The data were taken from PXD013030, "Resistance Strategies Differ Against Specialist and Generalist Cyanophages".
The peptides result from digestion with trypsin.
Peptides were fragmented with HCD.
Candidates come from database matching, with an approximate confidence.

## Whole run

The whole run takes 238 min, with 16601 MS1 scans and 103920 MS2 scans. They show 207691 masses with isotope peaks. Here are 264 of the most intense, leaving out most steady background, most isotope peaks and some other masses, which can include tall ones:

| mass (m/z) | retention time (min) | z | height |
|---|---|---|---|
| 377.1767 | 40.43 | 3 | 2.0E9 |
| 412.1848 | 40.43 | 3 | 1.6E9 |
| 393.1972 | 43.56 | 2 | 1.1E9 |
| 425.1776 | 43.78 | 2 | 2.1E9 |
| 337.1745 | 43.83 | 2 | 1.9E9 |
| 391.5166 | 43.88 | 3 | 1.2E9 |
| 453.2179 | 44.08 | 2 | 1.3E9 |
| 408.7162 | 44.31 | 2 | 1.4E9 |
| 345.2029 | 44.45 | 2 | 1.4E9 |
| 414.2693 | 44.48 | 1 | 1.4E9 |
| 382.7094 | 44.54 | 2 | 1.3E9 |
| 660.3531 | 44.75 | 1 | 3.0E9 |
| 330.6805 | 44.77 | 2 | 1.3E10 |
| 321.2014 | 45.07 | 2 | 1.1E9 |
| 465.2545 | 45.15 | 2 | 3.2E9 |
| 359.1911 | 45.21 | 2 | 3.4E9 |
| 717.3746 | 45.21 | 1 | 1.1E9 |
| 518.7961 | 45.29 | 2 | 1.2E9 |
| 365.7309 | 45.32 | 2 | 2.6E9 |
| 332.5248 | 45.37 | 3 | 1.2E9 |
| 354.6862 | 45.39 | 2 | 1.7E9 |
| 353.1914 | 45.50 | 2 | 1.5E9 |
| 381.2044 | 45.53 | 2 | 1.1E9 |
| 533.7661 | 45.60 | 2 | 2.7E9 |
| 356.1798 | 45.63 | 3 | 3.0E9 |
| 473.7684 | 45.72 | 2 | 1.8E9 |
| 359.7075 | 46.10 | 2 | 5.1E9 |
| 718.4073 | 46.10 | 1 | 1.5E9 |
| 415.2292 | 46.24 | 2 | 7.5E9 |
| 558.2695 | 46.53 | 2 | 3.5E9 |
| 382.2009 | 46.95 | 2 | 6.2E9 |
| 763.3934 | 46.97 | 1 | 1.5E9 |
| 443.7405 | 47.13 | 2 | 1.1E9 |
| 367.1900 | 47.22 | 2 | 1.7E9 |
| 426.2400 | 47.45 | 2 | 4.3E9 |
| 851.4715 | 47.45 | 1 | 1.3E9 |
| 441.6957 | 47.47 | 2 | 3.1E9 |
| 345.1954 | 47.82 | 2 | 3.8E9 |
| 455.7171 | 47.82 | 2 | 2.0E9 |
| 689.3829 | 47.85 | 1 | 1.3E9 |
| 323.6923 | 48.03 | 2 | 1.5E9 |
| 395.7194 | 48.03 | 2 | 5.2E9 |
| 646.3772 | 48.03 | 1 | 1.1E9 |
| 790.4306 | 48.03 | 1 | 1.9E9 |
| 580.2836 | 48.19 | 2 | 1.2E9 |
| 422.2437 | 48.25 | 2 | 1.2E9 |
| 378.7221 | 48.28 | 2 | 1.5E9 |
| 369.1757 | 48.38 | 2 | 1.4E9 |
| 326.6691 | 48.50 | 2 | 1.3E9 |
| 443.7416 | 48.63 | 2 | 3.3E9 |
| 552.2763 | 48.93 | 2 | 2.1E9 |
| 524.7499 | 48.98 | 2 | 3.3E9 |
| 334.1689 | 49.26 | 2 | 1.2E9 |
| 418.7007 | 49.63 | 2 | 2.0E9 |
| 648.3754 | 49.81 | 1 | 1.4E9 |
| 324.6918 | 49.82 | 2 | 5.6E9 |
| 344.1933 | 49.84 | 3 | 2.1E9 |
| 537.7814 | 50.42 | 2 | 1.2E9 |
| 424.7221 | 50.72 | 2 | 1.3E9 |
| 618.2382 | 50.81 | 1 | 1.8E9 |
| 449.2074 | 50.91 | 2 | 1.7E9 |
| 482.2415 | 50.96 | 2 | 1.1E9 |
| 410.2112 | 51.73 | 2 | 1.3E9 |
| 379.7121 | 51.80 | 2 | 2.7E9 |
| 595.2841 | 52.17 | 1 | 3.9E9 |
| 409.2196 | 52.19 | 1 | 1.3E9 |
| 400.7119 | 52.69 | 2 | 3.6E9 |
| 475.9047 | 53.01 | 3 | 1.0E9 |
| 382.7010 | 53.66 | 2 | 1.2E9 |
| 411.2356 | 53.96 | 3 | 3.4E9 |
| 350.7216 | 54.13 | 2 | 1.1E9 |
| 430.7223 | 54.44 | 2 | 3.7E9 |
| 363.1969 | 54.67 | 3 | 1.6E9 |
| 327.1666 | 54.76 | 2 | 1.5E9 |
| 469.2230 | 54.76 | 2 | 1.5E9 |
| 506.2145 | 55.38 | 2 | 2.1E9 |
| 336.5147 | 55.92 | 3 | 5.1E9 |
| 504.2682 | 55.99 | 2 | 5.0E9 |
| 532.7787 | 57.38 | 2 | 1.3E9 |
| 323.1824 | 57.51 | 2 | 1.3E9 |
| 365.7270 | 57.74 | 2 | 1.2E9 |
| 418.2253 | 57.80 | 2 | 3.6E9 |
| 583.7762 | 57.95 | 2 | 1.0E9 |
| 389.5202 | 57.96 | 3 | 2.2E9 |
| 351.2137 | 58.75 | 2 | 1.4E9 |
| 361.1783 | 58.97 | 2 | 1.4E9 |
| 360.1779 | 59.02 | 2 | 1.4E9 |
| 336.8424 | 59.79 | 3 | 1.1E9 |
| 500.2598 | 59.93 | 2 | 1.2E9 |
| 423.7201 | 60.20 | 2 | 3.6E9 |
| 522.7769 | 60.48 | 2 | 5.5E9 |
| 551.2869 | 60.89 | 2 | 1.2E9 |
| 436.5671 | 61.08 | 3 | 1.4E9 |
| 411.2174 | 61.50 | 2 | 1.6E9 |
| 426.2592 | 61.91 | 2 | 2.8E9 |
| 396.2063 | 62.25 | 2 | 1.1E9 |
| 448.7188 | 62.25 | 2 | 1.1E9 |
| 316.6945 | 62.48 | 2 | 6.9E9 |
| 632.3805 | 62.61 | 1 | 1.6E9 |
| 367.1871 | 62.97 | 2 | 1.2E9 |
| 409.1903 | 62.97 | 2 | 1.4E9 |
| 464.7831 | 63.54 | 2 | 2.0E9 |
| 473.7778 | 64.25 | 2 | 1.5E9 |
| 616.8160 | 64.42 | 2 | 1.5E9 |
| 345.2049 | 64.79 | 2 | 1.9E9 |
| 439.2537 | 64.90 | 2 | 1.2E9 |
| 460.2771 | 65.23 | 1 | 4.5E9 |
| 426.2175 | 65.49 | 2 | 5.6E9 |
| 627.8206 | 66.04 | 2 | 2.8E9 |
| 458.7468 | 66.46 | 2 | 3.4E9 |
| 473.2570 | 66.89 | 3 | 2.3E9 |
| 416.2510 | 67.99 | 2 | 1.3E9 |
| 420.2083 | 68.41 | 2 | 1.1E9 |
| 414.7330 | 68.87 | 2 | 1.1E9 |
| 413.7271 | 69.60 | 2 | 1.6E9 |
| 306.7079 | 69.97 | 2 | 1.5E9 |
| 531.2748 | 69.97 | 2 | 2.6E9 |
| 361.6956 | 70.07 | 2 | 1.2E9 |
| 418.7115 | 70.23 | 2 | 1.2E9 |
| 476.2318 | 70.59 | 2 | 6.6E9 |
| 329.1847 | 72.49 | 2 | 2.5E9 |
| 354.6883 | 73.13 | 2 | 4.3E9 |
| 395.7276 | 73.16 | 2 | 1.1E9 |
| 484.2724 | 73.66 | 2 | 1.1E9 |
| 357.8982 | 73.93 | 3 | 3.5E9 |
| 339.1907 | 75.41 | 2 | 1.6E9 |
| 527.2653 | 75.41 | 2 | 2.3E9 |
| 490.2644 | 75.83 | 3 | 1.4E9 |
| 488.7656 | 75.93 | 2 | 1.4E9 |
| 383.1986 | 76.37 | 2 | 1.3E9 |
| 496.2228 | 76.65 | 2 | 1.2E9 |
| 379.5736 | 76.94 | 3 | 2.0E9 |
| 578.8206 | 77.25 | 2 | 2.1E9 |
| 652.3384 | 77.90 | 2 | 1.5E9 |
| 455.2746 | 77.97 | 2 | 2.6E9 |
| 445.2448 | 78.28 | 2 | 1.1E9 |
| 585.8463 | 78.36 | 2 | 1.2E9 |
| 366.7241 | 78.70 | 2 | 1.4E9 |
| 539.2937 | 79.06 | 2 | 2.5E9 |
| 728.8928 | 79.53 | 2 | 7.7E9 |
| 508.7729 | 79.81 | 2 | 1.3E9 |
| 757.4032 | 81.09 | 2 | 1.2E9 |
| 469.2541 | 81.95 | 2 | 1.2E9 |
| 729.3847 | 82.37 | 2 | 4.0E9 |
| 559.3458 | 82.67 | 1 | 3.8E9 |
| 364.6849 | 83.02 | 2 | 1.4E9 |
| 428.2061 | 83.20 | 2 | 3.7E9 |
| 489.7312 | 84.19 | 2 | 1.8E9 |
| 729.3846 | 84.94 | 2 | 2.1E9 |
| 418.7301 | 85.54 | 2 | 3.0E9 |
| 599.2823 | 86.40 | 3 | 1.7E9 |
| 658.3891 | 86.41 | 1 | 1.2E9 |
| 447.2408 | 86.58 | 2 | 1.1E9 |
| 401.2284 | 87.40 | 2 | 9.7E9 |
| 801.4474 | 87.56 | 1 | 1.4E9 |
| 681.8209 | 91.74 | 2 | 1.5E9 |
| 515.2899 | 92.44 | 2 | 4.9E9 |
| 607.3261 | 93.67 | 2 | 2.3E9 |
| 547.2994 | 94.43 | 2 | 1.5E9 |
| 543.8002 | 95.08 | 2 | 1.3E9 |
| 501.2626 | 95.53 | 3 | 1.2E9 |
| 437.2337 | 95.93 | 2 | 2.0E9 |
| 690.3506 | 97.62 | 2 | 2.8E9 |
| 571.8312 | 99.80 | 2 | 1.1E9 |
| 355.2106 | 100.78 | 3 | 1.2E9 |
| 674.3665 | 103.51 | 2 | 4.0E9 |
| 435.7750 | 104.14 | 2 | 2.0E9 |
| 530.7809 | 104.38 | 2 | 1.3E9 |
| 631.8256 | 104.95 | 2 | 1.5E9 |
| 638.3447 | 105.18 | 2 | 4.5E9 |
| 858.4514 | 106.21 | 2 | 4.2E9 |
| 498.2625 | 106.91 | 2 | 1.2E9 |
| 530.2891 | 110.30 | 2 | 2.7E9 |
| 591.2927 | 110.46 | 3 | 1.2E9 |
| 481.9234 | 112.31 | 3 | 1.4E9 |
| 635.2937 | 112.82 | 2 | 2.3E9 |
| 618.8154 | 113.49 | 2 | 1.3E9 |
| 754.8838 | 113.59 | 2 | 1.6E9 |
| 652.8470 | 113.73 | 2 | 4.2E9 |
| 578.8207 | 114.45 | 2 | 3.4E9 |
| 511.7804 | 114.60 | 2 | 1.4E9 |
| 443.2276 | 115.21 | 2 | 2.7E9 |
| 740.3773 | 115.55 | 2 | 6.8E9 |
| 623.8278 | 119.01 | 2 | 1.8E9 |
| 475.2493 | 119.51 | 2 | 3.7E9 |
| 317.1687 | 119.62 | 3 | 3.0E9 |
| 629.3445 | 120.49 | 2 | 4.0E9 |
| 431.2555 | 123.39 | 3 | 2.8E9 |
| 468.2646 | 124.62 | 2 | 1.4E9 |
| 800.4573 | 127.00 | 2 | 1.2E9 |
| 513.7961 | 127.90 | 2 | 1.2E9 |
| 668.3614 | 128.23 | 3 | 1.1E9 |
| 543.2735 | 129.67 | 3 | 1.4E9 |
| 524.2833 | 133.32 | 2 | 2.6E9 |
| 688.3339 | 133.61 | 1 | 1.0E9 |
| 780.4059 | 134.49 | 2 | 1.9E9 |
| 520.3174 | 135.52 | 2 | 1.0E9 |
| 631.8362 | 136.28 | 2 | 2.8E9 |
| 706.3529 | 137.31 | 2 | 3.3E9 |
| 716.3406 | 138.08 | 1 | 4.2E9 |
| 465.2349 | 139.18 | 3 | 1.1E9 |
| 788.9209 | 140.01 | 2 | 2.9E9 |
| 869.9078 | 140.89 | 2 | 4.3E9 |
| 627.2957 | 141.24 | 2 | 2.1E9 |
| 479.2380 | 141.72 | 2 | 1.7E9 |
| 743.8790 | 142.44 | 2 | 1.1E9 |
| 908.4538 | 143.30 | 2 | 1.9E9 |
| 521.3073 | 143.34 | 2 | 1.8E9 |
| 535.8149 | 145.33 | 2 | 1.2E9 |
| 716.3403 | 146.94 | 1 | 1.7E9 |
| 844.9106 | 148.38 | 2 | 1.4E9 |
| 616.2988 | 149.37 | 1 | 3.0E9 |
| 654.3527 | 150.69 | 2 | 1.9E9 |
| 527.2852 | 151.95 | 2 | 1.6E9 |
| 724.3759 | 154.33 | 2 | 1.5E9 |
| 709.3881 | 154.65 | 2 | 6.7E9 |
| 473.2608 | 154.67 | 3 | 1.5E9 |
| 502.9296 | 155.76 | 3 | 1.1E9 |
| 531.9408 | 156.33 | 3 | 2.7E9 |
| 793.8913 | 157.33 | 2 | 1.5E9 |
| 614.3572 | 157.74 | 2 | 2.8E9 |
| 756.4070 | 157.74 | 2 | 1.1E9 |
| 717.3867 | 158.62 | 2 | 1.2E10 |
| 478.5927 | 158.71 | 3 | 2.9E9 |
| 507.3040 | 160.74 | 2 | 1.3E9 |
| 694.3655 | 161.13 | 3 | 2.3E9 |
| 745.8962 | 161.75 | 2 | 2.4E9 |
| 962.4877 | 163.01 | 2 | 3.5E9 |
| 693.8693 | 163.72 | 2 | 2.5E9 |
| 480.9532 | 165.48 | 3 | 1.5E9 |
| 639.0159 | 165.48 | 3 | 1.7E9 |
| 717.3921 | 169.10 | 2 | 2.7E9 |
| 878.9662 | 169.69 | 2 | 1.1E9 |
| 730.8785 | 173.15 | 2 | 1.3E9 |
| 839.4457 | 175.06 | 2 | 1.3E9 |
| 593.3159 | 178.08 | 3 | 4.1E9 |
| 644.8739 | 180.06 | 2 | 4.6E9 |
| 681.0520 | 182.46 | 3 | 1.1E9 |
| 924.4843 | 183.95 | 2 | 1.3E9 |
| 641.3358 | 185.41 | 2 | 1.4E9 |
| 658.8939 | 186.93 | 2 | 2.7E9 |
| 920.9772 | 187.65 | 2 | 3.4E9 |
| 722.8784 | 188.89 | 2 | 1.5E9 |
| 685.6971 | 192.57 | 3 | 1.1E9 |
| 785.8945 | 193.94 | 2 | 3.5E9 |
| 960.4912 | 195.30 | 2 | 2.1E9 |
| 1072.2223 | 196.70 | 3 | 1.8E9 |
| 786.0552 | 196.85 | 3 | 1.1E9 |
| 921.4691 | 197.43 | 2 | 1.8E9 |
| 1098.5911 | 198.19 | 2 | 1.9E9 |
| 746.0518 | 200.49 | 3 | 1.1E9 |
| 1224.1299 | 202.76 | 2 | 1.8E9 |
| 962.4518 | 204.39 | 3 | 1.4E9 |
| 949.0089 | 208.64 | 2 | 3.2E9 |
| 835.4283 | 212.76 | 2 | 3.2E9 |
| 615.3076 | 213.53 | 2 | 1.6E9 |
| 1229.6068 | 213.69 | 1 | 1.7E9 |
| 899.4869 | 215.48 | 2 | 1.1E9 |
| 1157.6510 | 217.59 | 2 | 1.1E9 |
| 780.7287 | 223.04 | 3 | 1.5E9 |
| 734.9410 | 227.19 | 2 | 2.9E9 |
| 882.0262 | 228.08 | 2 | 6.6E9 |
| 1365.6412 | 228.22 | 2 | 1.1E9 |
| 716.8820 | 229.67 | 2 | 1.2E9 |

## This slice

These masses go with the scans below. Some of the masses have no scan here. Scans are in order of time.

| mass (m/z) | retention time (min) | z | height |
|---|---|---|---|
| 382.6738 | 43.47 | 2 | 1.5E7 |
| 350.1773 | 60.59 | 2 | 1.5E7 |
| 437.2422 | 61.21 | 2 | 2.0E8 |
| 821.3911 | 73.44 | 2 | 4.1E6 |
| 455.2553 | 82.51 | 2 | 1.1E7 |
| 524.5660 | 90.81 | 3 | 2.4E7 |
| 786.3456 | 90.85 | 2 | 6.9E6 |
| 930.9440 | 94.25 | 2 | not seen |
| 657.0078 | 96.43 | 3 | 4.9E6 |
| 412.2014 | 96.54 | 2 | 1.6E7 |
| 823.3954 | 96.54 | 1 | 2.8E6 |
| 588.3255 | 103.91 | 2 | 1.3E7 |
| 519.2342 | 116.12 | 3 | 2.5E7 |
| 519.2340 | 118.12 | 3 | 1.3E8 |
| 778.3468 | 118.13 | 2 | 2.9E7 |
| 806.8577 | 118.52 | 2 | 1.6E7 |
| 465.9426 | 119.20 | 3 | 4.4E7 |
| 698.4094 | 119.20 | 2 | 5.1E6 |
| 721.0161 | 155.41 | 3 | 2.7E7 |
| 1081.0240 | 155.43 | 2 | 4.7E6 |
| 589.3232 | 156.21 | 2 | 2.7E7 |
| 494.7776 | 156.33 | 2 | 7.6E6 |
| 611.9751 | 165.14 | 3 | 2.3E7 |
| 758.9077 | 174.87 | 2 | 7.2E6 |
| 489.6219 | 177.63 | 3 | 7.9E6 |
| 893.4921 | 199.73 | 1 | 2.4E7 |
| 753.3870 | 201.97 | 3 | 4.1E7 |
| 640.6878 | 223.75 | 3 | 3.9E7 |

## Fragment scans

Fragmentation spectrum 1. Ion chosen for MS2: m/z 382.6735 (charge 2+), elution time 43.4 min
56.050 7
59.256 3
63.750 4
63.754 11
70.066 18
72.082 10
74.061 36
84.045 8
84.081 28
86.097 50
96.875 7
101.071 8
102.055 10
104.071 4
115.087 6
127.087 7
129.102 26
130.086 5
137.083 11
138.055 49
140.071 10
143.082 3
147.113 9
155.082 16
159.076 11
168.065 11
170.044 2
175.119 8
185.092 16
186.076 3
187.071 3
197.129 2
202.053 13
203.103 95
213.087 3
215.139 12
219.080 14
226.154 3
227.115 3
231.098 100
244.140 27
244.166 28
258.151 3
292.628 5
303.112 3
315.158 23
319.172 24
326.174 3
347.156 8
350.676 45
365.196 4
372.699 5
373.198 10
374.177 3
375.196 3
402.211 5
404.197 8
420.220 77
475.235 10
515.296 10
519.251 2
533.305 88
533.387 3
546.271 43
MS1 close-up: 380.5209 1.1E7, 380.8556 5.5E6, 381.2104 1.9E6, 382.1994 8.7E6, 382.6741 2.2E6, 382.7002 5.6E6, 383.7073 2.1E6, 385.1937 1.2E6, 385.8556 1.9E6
Putative peptide: AM(ox)AAC(cam)PK (90%)
Peak labels: 70.066 -> Imm-P; 84.081 -> Imm-K-NH3; 129.102 -> y1-H2O; 130.086 -> y1-NH3; 147.113 -> y1; 155.082 -> b2-CH4SO; 219.080 -> b2; 226.154 -> y2-H2O; 244.166 -> y2; 315.158 -> y6-CH4SO++; 347.156 -> y6++; 350.676 -> p-CH4SO++; 404.197 -> y3; 475.235 -> y4; 546.271 -> y5

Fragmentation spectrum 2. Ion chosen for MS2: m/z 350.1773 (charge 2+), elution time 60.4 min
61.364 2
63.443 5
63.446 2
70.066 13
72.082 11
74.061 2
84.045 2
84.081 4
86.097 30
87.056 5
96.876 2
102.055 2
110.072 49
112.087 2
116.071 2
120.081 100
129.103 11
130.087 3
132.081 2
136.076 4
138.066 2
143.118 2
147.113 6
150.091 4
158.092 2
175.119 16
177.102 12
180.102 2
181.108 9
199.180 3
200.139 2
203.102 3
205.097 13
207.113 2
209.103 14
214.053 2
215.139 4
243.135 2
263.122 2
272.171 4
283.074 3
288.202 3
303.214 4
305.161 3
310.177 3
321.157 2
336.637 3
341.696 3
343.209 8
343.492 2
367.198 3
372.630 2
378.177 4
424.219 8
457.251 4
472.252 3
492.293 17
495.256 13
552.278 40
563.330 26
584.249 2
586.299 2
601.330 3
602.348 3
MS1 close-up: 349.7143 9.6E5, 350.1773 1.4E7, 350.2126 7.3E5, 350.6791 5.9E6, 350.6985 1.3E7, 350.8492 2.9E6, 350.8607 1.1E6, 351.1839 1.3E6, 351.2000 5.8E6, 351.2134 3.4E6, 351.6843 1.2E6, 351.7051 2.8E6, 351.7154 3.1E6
Putative peptide: FGAGGYK (99%)
Peak labels: 84.081 -> Imm-K-NH3; 120.081 -> Imm-F; 129.103 -> y1-H2O; 130.087 -> y1-NH3; 136.076 -> Imm-Y; 147.113 -> y1; 177.102 -> a2; 205.097 -> b2; 310.177 -> y2; 367.198 -> y3; 424.219 -> y4; 495.256 -> y5; 552.278 -> y6

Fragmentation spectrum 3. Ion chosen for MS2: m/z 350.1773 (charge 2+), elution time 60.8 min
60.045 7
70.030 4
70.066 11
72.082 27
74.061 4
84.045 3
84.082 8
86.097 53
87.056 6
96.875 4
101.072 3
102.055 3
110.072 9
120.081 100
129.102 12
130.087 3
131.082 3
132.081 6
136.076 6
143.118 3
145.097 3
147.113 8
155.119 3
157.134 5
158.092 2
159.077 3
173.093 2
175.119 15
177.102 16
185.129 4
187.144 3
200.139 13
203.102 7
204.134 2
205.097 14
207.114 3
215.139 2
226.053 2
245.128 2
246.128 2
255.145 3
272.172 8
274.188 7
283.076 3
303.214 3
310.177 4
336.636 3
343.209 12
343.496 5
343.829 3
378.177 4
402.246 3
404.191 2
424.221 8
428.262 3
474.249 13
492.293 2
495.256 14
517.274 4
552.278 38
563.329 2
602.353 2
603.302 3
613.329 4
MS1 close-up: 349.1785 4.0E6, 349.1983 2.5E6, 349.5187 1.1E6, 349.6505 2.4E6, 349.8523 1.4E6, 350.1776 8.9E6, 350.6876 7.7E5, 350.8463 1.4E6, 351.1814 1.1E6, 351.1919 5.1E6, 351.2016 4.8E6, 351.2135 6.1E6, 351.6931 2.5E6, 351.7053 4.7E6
The same precursor as scan 2 and at about the same time. Shared peaks include that scan's b2, y1, y2, y4, y5 and y6.
Putative peptide: FGAGGYK (98%)
Peak labels: 84.082 -> Imm-K-NH3; 120.081 -> Imm-F; 129.102 -> y1-H2O; 130.087 -> y1-NH3; 136.076 -> Imm-Y; 147.113 -> y1; 177.102 -> a2; 205.097 -> b2; 310.177 -> y2; 424.221 -> y4; 495.256 -> y5; 552.278 -> y6

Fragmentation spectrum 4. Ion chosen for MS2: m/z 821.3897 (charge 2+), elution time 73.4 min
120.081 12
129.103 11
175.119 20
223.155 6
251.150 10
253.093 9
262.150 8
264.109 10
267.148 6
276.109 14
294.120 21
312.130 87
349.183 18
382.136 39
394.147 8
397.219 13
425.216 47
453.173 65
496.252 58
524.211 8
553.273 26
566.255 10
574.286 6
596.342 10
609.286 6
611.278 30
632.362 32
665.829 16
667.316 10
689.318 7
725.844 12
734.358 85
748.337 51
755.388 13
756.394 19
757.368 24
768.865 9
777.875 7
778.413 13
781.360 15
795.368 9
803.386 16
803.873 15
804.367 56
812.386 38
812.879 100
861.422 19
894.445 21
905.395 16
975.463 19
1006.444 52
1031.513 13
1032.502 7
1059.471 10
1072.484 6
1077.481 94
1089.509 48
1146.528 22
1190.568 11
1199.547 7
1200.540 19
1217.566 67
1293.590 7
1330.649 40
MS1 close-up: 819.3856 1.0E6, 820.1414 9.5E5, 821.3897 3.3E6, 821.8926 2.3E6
Putative peptide: SSHLQNNIHDFSSR (99%)
Peak labels: 120.081 -> Imm-F; 175.119 -> y1; 223.155 -> internal HL-CO; 251.150 -> internal HL; 253.093 -> internal HD; 262.150 -> y2; 294.120 -> b3-H2O; 312.130 -> b3; 349.183 -> y3; 397.219 -> a4; 425.216 -> b4; 496.252 -> y4; 553.273 -> b5; 609.286 -> y10++; 611.278 -> y5; 665.829 -> y11++; 667.316 -> b6; 725.844 -> y12-NH3++; 734.358 -> y12++; 748.337 -> y6; 768.865 -> y13-H2O++; 777.875 -> y13++; 781.360 -> b7; 812.386 -> p-H2O++; 812.879 -> p-NH3++; 861.422 -> y7; 894.445 -> b8; 975.463 -> y8; 1072.484 -> y9-NH3; 1089.509 -> y9; 1146.528 -> b10; 1199.547 -> y10-H2O; 1200.540 -> y10-NH3; 1217.566 -> y10; 1293.590 -> b11; 1330.649 -> y11

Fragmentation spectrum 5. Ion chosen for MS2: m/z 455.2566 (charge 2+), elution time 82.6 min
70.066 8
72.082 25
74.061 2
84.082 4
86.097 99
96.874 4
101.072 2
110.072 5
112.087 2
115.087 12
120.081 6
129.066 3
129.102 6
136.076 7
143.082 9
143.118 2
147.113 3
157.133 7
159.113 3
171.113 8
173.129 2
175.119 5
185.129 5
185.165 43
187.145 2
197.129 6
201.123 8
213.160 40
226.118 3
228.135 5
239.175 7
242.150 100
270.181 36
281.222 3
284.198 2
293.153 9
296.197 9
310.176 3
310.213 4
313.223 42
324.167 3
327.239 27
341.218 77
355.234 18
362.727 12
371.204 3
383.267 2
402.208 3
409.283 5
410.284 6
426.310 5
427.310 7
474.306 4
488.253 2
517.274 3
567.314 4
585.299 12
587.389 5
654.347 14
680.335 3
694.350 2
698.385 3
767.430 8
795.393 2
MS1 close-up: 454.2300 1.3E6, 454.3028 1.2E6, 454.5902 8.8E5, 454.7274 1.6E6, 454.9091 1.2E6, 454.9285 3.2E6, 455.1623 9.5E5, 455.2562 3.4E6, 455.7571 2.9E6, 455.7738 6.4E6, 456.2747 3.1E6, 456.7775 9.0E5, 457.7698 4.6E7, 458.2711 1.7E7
Putative peptide: AAISSGLYK (98%)
Peak labels: 84.082 -> Imm-K-NH3; 86.097 -> Imm-L/I; 115.087 -> a2; 129.102 -> y1-H2O; 136.076 -> Imm-Y; 143.082 -> b2; 147.113 -> y1; 293.153 -> y2-NH3; 310.176 -> y2; 567.314 -> y5; 654.347 -> y6; 767.430 -> y7

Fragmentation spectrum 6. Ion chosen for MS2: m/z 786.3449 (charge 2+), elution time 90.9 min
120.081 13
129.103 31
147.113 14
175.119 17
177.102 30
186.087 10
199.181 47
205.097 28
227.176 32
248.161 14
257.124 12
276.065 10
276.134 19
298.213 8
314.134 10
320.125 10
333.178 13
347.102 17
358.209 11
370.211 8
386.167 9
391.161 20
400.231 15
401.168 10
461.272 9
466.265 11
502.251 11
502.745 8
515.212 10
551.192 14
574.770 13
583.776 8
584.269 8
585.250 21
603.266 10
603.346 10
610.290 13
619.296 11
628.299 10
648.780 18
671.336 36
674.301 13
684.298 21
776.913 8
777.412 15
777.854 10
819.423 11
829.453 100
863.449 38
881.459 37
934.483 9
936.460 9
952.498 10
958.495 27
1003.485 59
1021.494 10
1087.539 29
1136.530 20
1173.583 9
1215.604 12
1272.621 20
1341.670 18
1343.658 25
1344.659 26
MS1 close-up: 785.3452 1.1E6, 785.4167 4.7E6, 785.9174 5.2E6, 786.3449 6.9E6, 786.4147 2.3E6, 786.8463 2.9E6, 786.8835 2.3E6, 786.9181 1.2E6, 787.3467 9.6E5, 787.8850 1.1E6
Putative peptide: GFAC(cam)DW(ox)TDAAKGEK (90%)
Peak labels: 120.081 -> Imm-F; 129.103 -> y1-H2O; 147.113 -> y1; 177.102 -> a2; 205.097 -> b2; 276.134 -> b3; 333.178 -> y3; 347.102 -> internal AC(cam)D; 461.272 -> y4; 502.251 -> y9-H2O++; 551.192 -> b5; 603.346 -> y6; 684.298 -> y12++; 819.423 -> y8; 1003.485 -> y9-H2O; 1021.494 -> y9; 1136.530 -> y10

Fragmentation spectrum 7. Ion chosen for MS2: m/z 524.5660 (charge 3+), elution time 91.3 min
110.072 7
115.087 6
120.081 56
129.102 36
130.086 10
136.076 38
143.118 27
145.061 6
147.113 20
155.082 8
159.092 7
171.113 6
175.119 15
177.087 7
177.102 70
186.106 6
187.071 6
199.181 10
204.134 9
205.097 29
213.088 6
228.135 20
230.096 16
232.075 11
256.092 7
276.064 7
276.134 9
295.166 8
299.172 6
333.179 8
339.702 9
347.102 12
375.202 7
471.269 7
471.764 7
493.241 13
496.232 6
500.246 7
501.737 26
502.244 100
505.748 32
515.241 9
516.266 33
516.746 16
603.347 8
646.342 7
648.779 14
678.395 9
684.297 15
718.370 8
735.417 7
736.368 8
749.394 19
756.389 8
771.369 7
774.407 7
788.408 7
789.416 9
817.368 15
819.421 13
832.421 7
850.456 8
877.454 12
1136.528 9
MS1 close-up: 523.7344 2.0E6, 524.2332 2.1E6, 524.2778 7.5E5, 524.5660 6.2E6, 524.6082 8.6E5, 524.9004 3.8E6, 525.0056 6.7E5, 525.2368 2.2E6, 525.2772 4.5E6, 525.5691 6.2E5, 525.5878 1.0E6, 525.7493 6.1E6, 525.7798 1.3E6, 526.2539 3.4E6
The same neutral mass as scan 6, in a different charge state and at about the same time. Shared peaks include scan 6's b2, b3, y1, y3, y6, y8, y10 and y12++.
Putative peptide: GFAC(cam)DW(ox)TDAAKGEK (75%)
Peak labels: 120.081 -> Imm-F; 129.102 -> y1-H2O; 130.086 -> y1-NH3; 147.113 -> y1; 159.092 -> Imm-W; 177.102 -> a2; 205.097 -> b2; 276.134 -> b3; 333.179 -> y3; 347.102 -> internal AC(cam)D; 502.244 -> y9-H2O++; 603.347 -> y6; 648.779 -> b12++; 684.297 -> y12++; 718.370 -> y7; 819.421 -> y8; 1136.528 -> y10

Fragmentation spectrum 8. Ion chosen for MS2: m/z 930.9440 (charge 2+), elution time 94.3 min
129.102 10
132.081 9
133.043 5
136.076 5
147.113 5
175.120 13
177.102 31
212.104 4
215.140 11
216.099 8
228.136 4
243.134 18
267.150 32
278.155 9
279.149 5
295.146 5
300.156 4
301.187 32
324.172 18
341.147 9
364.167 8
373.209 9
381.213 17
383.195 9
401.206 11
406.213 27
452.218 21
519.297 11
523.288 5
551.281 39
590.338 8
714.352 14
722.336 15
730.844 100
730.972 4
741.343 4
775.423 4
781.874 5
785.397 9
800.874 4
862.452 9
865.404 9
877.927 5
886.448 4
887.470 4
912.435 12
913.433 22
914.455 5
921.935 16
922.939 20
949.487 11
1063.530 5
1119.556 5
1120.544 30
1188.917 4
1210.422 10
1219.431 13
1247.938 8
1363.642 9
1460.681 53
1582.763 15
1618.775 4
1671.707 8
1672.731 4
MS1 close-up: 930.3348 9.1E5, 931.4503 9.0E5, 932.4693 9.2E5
Putative peptide: IEGTPNEGNSSGQAIGAMK (99%)
Peak labels: 129.102 -> y1-H2O; 147.113 -> y1; 212.104 -> internal PN; 215.140 -> a2; 243.134 -> b2; 278.155 -> y2; 300.156 -> b3; 341.147 -> internal PNE; 373.209 -> a4; 383.195 -> b4-H2O; 401.206 -> b4; 406.213 -> y4; 519.297 -> y5; 590.338 -> y6; 722.336 -> y15-NH3++; 730.844 -> y15++; 741.343 -> b7; 775.423 -> y8; 800.874 -> y17-H2O++; 862.452 -> y9; 865.404 -> y18-H2O++; 921.935 -> p-H2O++; 949.487 -> y10; 1063.530 -> y11; 1120.544 -> y12; 1363.642 -> y14; 1460.681 -> y15; 1618.775 -> y17

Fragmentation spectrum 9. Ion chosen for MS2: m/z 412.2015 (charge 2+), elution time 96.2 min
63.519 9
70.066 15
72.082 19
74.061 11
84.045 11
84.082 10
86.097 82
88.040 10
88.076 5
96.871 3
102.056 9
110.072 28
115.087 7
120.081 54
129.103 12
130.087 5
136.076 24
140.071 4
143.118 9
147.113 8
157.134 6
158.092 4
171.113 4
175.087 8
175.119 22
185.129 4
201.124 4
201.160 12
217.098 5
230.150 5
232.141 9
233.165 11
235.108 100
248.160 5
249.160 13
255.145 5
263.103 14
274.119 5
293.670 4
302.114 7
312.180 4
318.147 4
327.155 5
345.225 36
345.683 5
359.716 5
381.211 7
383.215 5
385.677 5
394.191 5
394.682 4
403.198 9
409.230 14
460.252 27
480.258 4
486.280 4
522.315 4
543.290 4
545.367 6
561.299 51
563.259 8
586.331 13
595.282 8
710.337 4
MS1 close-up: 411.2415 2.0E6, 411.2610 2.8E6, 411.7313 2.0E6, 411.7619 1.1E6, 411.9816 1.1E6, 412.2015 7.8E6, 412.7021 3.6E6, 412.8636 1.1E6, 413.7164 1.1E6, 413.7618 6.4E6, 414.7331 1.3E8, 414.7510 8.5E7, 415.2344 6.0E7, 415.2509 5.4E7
Putative peptide: DFTN(deam)LGR (99%)
Peak labels: 74.061 -> Imm-T; 86.097 -> Imm-L/I; 88.040 -> a1; 120.081 -> Imm-F; 143.118 -> internal LG-CO; 158.092 -> y1-NH3; 171.113 -> internal LG; 175.119 -> y1; 232.141 -> y2; 235.108 -> a2; 263.103 -> b2; 345.225 -> y3; 345.683 -> y6-H2O++; 403.198 -> p-H2O++; 460.252 -> y4; 543.290 -> y5-H2O; 561.299 -> y5

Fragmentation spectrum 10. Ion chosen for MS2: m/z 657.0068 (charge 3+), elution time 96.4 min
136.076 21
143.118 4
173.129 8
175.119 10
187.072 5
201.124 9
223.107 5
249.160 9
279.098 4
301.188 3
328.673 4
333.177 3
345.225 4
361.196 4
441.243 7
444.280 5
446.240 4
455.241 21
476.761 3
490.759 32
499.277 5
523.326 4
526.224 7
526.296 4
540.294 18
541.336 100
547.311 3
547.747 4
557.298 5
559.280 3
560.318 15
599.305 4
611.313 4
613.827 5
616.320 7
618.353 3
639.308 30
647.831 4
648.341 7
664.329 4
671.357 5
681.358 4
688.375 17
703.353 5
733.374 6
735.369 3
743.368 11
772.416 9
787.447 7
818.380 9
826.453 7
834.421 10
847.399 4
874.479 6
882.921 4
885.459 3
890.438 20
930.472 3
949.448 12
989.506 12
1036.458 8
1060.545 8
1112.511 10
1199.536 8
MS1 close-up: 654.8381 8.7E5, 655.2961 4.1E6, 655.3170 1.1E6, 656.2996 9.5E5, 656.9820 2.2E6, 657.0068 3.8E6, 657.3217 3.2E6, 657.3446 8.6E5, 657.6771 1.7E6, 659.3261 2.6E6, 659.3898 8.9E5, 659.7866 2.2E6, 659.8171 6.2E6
Putative peptide: RVIAC(cam)ATHAVFSPPASER (99%)
Peak labels: 175.119 -> y1; 223.107 -> y4-NH3++; 328.673 -> y6++; 446.240 -> b8-H2O++; 455.241 -> b8++; 490.759 -> b9++; 540.294 -> b10++; 559.280 -> y5; 599.305 -> y11++; 613.827 -> b11++; 639.308 -> y6-NH3; 648.341 -> b12-H2O++; 743.368 -> y7; 772.416 -> b7; 890.438 -> y8; 989.506 -> y9; 1060.545 -> y10

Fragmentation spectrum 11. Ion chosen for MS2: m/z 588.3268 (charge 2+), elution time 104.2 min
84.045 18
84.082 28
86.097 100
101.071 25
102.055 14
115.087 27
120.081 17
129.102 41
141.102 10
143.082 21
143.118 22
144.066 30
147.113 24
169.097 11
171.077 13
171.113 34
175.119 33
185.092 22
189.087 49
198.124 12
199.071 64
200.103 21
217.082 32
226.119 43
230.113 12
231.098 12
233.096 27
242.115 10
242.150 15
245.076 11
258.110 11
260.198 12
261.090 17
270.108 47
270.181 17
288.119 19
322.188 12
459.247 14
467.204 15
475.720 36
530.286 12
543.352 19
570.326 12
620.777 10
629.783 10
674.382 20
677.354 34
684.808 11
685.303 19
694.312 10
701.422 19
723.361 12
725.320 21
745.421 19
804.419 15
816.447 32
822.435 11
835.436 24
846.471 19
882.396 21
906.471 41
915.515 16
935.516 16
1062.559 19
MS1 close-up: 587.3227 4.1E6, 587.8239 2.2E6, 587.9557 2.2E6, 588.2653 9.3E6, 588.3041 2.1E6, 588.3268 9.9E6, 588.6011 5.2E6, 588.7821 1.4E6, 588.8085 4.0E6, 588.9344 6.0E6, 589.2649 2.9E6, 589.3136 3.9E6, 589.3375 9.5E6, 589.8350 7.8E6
Putative peptide: LGVANQTTMLK (98%)
Peak labels: 84.045 -> Imm-Q-NH3; 84.082 -> Imm-K-NH3; 86.097 -> Imm-L/I; 101.071 -> Imm-Q; 129.102 -> y1-H2O; 143.118 -> a2; 147.113 -> y1; 171.113 -> b2; 260.198 -> y2; 270.181 -> b3; 835.436 -> y7; 906.471 -> y8; 1062.559 -> y10
Another precursor seems to contribute: AASTTASLLEGR [z=2] - 143.082 -> b2; 175.119 -> y1; 230.113 -> b3; 674.382 -> y6; 745.421 -> y7; 816.447 -> b9; 846.471 -> y8

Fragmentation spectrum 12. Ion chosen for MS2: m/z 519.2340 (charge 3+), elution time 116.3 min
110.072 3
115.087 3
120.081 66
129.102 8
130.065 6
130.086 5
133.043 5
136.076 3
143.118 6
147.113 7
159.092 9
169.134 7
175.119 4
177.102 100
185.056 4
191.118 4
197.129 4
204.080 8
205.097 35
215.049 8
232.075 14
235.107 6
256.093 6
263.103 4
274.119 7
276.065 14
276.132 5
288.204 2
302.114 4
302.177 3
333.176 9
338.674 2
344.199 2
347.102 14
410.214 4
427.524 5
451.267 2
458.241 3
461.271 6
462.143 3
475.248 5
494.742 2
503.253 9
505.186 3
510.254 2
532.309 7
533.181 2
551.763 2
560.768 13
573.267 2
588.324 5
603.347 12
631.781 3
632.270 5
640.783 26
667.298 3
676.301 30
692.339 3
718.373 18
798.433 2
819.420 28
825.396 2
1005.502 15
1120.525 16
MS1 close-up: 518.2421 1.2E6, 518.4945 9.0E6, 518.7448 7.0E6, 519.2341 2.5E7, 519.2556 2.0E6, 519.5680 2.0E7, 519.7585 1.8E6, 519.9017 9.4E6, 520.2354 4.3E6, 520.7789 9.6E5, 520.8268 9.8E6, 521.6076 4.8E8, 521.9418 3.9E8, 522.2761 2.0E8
Relative to scan 6, this peptide measures about 16.00 Da lighter. Recurring here: scan 6's b2, b3, y1, y3, y4, y6 and y8. Moved by the same mass, divided by the ion's charge: scan 6's y9 to 1005.502, y10 to 1120.525, y12++ to 676.301.
Putative peptide: GFAC(cam)DWTDAAKGEK (99%)
Peak labels: 120.081 -> Imm-F; 129.102 -> y1-H2O; 130.086 -> y1-NH3; 133.043 -> Imm-C(cam); 147.113 -> y1; 159.092 -> Imm-W; 177.102 -> a2; 204.080 -> internal AC(cam)-CO; 205.097 -> b2; 232.075 -> internal AC(cam); 274.119 -> internal DW-CO; 276.065 -> internal C(cam)D; 276.132 -> b3; 302.114 -> internal DW; 302.177 -> y6++; 333.176 -> y3; 347.102 -> internal AC(cam)D; 410.214 -> y8++; 427.524 -> y11+++; 461.271 -> y4; 462.143 -> internal C(cam)DW; 494.742 -> y9-NH3++; 503.253 -> y9++; 532.309 -> y5; 533.181 -> b5-H2O; 551.763 -> y10-H2O++; 560.768 -> y10++; 603.347 -> y6; 631.781 -> y11-H2O++; 667.298 -> y12-H2O++; 676.301 -> y12++; 718.373 -> y7; 819.420 -> y8; 1005.502 -> y9; 1120.525 -> y10

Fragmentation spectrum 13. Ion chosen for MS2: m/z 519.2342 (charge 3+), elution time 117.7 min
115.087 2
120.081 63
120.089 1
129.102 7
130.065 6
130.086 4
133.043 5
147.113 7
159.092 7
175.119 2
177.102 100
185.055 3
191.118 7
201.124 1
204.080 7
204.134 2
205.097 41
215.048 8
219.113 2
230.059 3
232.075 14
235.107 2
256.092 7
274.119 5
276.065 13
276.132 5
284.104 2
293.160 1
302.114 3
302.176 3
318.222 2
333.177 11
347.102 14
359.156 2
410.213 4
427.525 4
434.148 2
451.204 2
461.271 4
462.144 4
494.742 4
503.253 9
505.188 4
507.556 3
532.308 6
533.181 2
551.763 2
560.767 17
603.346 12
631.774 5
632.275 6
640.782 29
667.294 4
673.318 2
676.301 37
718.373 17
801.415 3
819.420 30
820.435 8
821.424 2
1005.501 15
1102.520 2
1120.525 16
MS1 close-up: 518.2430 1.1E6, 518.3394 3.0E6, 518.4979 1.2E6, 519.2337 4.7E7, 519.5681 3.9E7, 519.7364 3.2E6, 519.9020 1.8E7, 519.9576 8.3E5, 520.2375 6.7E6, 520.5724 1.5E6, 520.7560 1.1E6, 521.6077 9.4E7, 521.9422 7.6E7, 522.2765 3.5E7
Same precursor as scan 12. Shared peaks include scan 12's y8, y8++, y9, y9++, y10, y10++, y11+++ and y12++.
Putative peptide: GFAC(cam)DWTDAAKGEK (99%)
Peak labels: 120.081 -> Imm-F; 129.102 -> y1-H2O; 130.086 -> y1-NH3; 133.043 -> Imm-C(cam); 147.113 -> y1; 159.092 -> Imm-W; 177.102 -> a2; 191.118 -> internal FA-CO; 204.080 -> internal AC(cam)-CO; 205.097 -> b2; 219.113 -> internal FA; 232.075 -> internal AC(cam); 274.119 -> internal DW-CO; 276.065 -> internal C(cam)D; 276.132 -> b3; 302.114 -> internal DW; 302.176 -> y6++; 333.177 -> y3; 347.102 -> internal AC(cam)D; 359.156 -> internal TDAA; 410.213 -> y8++; 427.525 -> y11+++; 451.204 -> y12+++; 461.271 -> y4; 462.144 -> internal C(cam)DW; 494.742 -> y9-NH3++; 503.253 -> y9++; 532.308 -> y5; 533.181 -> b5-H2O; 551.763 -> y10-H2O++; 560.767 -> y10++; 603.346 -> y6; 632.275 -> y11-NH3++; 667.294 -> y12-H2O++; 676.301 -> y12++; 718.373 -> y7; 801.415 -> y8-H2O; 819.420 -> y8; 1005.501 -> y9; 1102.520 -> y10-H2O; 1120.525 -> y10

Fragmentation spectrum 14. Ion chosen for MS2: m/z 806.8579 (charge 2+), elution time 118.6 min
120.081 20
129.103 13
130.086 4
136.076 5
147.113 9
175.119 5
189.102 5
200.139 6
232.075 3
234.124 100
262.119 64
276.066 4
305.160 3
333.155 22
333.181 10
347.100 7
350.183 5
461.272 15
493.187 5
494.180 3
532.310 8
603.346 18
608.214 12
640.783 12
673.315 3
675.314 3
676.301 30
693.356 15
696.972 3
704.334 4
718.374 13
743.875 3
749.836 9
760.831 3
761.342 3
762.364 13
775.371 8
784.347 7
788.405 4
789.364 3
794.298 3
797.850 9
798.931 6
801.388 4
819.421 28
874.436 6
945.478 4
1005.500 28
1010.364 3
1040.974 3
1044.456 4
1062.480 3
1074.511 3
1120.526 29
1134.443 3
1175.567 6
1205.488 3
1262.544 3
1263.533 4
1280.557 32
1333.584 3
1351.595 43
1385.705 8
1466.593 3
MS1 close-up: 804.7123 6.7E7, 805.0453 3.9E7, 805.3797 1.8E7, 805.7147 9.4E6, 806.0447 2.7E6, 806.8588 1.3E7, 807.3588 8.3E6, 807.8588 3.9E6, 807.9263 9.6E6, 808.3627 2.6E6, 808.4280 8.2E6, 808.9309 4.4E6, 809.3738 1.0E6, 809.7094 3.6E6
Against scan 13, the neutral mass is about 57.02 Da heavier. The peaks in common include that scan's y4, y5, y6, y7, y8, y9, y10 and y12++. Moved by the same mass: that scan's b2 to 262.119, b3 to 333.155.
Putative peptide: (cam)-GFAC(cam)DWTDAAKGEK (80%)
Peak labels: 120.081 -> Imm-F; 129.103 -> y1-H2O; 130.086 -> y1-NH3; 147.113 -> y1; 200.139 -> internal AK; 232.075 -> internal AC(cam); 234.124 -> a2; 262.119 -> b2; 276.066 -> internal C(cam)D; 305.160 -> a3; 333.155 -> b3; 333.181 -> y3; 347.100 -> internal AC(cam)D; 461.272 -> y4; 493.187 -> b4; 532.310 -> y5; 603.346 -> y6; 608.214 -> b5; 676.301 -> y12++; 718.374 -> y7; 749.836 -> y13++; 794.298 -> b6; 797.850 -> p-H2O++; 819.421 -> y8; 1005.500 -> y9; 1010.364 -> b8; 1120.526 -> y10; 1333.584 -> y12-H2O; 1351.595 -> y12; 1466.593 -> b13

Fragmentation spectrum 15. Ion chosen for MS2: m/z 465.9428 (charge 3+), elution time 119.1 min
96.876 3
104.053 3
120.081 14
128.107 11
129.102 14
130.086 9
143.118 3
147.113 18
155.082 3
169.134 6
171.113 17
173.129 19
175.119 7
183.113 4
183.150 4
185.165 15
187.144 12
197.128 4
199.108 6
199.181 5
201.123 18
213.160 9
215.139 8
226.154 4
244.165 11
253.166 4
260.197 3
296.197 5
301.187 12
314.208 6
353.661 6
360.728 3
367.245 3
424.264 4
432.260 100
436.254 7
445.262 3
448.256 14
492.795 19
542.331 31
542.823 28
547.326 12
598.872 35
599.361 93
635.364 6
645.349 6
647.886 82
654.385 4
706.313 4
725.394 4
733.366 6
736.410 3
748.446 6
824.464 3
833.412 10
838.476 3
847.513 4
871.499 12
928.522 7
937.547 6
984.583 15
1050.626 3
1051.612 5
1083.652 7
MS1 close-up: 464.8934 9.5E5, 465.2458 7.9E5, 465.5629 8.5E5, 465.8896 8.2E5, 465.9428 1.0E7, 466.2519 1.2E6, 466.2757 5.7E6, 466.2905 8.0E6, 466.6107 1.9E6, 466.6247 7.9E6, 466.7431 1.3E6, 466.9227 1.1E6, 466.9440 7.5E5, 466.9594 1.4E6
Putative peptide: TPLRPGGGIVFGPK (99%)
Peak labels: 120.081 -> Imm-F; 129.102 -> y1-H2O; 130.086 -> y1-NH3; 147.113 -> y1; 155.082 -> internal PG; 171.113 -> a2; 185.165 -> internal IV-CO; 199.108 -> b2; 213.160 -> internal IV; 226.154 -> y2-H2O; 244.165 -> y2; 301.187 -> y3; 367.245 -> internal PLR; 424.264 -> internal LRPG; 432.260 -> y13+++; 448.256 -> y4; 547.326 -> y5; 599.361 -> y12++; 647.886 -> y13++; 736.410 -> b8; 928.522 -> y10

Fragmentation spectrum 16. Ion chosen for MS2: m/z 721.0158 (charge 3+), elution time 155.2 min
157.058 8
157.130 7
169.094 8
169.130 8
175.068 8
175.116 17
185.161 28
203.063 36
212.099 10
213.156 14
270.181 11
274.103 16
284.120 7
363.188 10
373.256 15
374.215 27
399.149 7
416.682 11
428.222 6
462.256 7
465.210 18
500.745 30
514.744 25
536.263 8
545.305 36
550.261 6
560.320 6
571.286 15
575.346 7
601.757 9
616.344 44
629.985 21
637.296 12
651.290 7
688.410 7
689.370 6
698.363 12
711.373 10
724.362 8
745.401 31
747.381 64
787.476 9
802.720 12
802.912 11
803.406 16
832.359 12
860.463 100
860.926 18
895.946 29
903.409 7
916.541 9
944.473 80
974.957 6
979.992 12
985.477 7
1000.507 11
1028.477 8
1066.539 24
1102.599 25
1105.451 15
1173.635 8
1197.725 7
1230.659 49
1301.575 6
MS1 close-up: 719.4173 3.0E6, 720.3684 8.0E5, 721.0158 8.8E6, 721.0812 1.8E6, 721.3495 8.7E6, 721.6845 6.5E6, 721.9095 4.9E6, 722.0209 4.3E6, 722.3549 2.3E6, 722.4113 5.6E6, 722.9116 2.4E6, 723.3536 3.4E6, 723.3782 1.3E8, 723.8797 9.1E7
Putative peptide: SDAPADDYRNPVLMAGDVVR (99%)
Peak labels: 274.103 -> b3; 373.256 -> y3; 399.149 -> internal PADD; 545.305 -> y5; 601.757 -> b11++; 616.344 -> y6; 629.985 -> y17+++; 651.290 -> b12++; 745.401 -> y13++; 747.381 -> y7; 802.912 -> y14++; 860.463 -> y8; 895.946 -> y16++; 944.473 -> y17++; 979.992 -> y18++; 1105.451 -> b10; 1301.575 -> b12

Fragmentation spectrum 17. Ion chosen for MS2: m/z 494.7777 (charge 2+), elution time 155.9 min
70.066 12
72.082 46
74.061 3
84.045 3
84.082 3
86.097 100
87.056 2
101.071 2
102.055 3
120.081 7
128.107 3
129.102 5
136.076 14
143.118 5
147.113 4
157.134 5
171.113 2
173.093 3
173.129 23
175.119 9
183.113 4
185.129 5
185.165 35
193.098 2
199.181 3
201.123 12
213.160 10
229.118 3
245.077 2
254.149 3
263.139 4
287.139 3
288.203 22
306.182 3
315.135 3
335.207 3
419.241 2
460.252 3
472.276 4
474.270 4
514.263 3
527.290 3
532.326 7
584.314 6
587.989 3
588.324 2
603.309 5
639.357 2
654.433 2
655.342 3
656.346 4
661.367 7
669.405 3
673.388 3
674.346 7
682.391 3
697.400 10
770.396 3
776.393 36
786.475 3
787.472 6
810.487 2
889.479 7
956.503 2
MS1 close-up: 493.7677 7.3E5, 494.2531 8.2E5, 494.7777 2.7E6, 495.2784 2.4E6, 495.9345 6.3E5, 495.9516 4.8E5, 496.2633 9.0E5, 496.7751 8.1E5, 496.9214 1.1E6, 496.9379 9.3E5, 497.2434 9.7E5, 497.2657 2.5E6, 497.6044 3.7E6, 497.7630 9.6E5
Putative peptide: VLDELRPF (99%)
Peak labels: 70.066 -> Imm-P; 72.082 -> Imm-V; 84.045 -> Imm-E-H2O; 86.097 -> Imm-L/I; 102.055 -> Imm-E; 120.081 -> Imm-F; 185.165 -> a2; 201.123 -> internal LD-CO; 213.160 -> b2; 229.118 -> internal LD; 245.077 -> internal DE; 263.139 -> y2; 419.241 -> y3; 514.263 -> internal DELR; 532.326 -> y4; 661.367 -> y5; 776.393 -> y6; 889.479 -> y7

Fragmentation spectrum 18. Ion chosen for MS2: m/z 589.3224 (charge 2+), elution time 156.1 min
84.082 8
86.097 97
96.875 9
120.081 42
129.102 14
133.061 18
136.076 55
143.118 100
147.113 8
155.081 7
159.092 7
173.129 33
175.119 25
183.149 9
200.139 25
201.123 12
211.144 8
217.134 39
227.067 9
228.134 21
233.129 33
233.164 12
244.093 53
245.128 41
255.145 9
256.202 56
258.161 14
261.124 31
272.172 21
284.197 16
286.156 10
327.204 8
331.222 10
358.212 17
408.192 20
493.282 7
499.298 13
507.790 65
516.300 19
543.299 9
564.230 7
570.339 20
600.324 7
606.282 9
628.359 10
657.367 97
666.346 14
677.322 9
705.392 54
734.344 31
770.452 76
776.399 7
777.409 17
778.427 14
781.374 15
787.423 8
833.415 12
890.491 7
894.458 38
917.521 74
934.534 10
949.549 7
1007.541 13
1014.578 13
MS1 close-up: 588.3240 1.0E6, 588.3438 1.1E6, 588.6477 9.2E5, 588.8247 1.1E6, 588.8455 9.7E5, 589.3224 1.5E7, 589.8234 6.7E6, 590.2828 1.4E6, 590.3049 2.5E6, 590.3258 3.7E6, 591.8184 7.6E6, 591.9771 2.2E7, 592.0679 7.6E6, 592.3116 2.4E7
Putative peptide: YPFLSANIPR (99%)
Peak labels: 86.097 -> Imm-L/I; 120.081 -> Imm-F; 136.076 -> Imm-Y; 173.129 -> internal LS-CO; 175.119 -> y1; 183.149 -> internal IP-CO; 200.139 -> internal NI-CO; 201.123 -> internal LS; 211.144 -> internal IP; 217.134 -> internal PF-CO; 228.134 -> internal NI; 233.129 -> a2; 245.128 -> internal PF; 255.145 -> y2-NH3; 261.124 -> b2; 272.172 -> y2; 358.212 -> internal PFL; 408.192 -> b3; 499.298 -> y4; 507.790 -> y9++; 570.339 -> y5; 657.367 -> y6; 770.452 -> y7; 917.521 -> y8; 1014.578 -> y9

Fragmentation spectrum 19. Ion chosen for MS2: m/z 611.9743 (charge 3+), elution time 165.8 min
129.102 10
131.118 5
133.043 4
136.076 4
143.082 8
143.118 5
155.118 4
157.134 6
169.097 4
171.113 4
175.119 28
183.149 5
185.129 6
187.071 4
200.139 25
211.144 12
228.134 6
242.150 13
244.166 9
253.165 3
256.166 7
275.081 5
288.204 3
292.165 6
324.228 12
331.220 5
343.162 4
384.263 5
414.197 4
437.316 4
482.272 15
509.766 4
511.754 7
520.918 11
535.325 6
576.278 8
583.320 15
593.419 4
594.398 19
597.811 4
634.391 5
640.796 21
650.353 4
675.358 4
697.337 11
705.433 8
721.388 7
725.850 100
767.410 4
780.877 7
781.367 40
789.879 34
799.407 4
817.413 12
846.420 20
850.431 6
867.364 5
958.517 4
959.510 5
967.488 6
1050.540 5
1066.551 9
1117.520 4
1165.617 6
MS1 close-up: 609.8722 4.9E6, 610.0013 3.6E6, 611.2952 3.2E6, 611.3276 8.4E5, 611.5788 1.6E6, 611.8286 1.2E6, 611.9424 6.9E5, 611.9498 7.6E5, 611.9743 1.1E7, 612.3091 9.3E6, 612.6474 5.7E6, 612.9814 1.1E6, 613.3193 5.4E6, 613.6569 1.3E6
Putative peptide: AALQGIEEAFEASGERR (99%)
Peak labels: 143.082 -> b2; 143.118 -> internal GI-CO; 157.134 -> internal AL-CO; 171.113 -> internal GI; 175.119 -> y1; 185.129 -> internal AL; 187.071 -> internal GE; 242.150 -> internal LQ; 256.166 -> b3; 331.220 -> y2; 511.754 -> y9++; 576.278 -> y10++; 640.796 -> y11++; 675.358 -> y6; 697.337 -> y12++; 725.850 -> y13++; 780.877 -> y14-H2O++; 781.367 -> y14-NH3++; 789.879 -> y14++; 846.420 -> y15++

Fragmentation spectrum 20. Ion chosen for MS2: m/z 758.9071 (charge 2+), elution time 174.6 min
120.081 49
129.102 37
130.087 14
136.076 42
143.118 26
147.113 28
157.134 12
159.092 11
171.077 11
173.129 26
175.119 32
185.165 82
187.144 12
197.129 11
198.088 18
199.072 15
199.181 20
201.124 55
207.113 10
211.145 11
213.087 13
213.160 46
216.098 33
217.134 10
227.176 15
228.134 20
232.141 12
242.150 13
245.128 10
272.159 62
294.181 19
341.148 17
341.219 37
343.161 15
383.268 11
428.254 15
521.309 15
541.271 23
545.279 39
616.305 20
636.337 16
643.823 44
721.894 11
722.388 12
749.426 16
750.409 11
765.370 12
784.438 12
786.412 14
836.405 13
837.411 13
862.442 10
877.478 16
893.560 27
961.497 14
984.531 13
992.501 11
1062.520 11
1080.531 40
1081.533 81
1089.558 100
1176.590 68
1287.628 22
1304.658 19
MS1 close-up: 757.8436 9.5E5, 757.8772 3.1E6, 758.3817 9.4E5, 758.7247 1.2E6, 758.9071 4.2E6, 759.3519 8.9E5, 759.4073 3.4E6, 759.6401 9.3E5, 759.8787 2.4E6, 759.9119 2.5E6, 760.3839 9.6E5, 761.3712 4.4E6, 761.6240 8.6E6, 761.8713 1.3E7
Putative peptide: LVQSPDQLN(deam)NLFK (98%)
Peak labels: 120.081 -> Imm-F; 129.102 -> y1-H2O; 130.087 -> y1-NH3; 147.113 -> y1; 185.165 -> a2; 198.088 -> internal QS-H2O; 213.087 -> internal PD; 213.160 -> b2; 216.098 -> internal QS; 228.134 -> internal VQ; 242.150 -> internal QL; 294.181 -> y2; 341.148 -> internal PDQ; 341.219 -> b3; 343.161 -> internal LN(deam)N; 428.254 -> b4; 521.309 -> y4; 545.279 -> y9++; 636.337 -> y5; 643.823 -> y11-H2O++; 749.426 -> y6; 877.478 -> y7; 992.501 -> y8; 1089.558 -> y9; 1176.590 -> y10; 1287.628 -> y11-NH3; 1304.658 -> y11

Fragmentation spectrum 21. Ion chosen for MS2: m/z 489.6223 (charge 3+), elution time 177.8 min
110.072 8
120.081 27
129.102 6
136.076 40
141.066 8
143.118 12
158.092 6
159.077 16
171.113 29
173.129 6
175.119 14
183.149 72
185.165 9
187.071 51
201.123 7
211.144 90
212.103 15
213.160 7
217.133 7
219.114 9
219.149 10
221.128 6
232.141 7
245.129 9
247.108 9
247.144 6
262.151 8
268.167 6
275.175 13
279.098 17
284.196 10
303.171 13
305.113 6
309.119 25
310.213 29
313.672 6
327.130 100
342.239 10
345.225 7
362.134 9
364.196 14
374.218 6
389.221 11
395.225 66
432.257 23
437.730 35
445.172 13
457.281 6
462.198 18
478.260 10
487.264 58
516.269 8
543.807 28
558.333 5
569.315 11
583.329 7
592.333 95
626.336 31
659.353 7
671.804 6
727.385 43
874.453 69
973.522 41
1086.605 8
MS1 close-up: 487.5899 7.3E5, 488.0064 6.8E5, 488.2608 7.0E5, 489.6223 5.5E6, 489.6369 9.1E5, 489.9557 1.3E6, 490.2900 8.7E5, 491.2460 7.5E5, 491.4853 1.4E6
Putative peptide: LGLPLVFTGHSLGR (99%)
Peak labels: 110.072 -> Imm-H; 120.081 -> Imm-F; 141.066 -> internal TG-H2O; 143.118 -> a2; 158.092 -> y1-NH3; 159.077 -> internal TG; 171.113 -> b2; 173.129 -> internal SL-CO; 175.119 -> y1; 183.149 -> internal LP-CO; 185.165 -> internal LV-CO; 201.123 -> internal SL; 211.144 -> internal LP; 213.160 -> internal LV; 219.149 -> internal VF-CO; 232.141 -> y2; 247.144 -> internal VF; 268.167 -> internal GLP; 284.196 -> b3; 310.213 -> internal PLV; 313.672 -> y6++; 345.225 -> y3; 364.196 -> y7++; 395.225 -> y11+++; 432.257 -> y4; 437.730 -> y8++; 457.281 -> internal PLVF; 478.260 -> y9-H2O++; 487.264 -> y9++; 543.807 -> y10++; 569.315 -> y5; 583.329 -> y11-H2O++; 592.333 -> y11++; 626.336 -> y6; 727.385 -> y7; 874.453 -> y8; 973.522 -> y9; 1086.605 -> y10

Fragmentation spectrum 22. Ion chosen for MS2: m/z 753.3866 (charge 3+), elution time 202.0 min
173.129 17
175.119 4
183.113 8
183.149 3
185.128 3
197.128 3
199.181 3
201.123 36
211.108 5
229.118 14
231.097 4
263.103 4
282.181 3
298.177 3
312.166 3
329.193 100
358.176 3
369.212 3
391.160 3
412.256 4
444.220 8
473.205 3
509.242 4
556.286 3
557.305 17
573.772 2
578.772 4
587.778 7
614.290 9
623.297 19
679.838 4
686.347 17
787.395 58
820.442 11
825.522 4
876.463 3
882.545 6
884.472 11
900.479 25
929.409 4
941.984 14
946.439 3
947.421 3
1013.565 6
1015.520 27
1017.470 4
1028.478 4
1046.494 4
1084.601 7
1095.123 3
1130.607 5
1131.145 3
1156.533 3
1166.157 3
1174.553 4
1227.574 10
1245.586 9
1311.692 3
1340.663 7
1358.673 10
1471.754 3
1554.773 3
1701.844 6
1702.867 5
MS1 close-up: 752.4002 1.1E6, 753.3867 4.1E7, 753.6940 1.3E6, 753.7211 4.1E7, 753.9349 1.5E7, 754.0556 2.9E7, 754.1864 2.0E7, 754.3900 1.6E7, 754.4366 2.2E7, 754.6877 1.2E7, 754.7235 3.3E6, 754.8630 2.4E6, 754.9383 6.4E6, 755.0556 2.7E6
Putative peptide: EVFDQGDRVQALITELDPGR (99%)
Peak labels: 175.119 -> y1; 185.128 -> internal AL; 201.123 -> a2; 211.108 -> b2-H2O; 229.118 -> b2; 231.097 -> internal TE; 263.103 -> internal FD; 312.166 -> y3-NH3; 329.193 -> y3; 358.176 -> b3-H2O; 391.160 -> internal FDQ; 412.256 -> internal VQAL; 444.220 -> y4; 473.205 -> b4-H2O; 557.305 -> y5; 578.772 -> b10-H2O++; 587.778 -> b10++; 614.290 -> b11-H2O++; 623.297 -> b11++; 679.838 -> b12++; 686.347 -> y6; 787.395 -> y7; 820.442 -> y15++; 884.472 -> y16++; 900.479 -> y8; 929.409 -> b8-H2O; 941.984 -> y17++; 947.421 -> b8; 1013.565 -> y9; 1015.520 -> y18++; 1028.478 -> b9-H2O; 1046.494 -> b9; 1084.601 -> y10; 1156.533 -> b10-H2O; 1174.553 -> b10; 1227.574 -> b11-H2O; 1245.586 -> b11; 1340.663 -> b12-H2O; 1358.673 -> b12; 1471.754 -> b13; 1701.844 -> b15

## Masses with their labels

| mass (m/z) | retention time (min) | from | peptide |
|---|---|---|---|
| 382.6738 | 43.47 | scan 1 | AM(ox)AAC(cam)PK |
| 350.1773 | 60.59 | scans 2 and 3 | FGAGGYK |
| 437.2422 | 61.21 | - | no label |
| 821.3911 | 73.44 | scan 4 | SSHLQNNIHDFSSR |
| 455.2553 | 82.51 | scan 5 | AAISSGLYK |
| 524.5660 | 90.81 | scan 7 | GFAC(cam)DW(ox)TDAAKGEK (uncertain) |
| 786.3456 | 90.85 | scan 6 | GFAC(cam)DW(ox)TDAAKGEK |
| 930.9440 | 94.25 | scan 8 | IEGTPNEGNSSGQAIGAMK |
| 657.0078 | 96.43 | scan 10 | RVIAC(cam)ATHAVFSPPASER |
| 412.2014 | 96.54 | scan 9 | DFTN(deam)LGR |
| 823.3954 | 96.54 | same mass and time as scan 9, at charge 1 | DFTN(deam)LGR |
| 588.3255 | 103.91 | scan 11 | LGVANQTTMLK |
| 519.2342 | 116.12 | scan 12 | GFAC(cam)DWTDAAKGEK |
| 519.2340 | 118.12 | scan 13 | GFAC(cam)DWTDAAKGEK |
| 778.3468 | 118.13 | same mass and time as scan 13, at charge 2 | GFAC(cam)DWTDAAKGEK |
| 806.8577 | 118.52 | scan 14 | (cam)-GFAC(cam)DWTDAAKGEK (uncertain) |
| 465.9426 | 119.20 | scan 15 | TPLRPGGGIVFGPK |
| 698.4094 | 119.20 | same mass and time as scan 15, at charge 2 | TPLRPGGGIVFGPK |
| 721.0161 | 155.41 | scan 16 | SDAPADDYRNPVLMAGDVVR |
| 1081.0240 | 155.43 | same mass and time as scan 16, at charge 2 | SDAPADDYRNPVLMAGDVVR |
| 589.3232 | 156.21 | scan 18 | YPFLSANIPR |
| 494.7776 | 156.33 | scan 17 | VLDELRPF |
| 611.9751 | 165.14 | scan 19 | AALQGIEEAFEASGERR |
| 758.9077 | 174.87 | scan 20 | LVQSPDQLN(deam)NLFK |
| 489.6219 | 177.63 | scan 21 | LGLPLVFTGHSLGR |
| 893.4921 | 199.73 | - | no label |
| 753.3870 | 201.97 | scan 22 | EVFDQGDRVQALITELDPGR |
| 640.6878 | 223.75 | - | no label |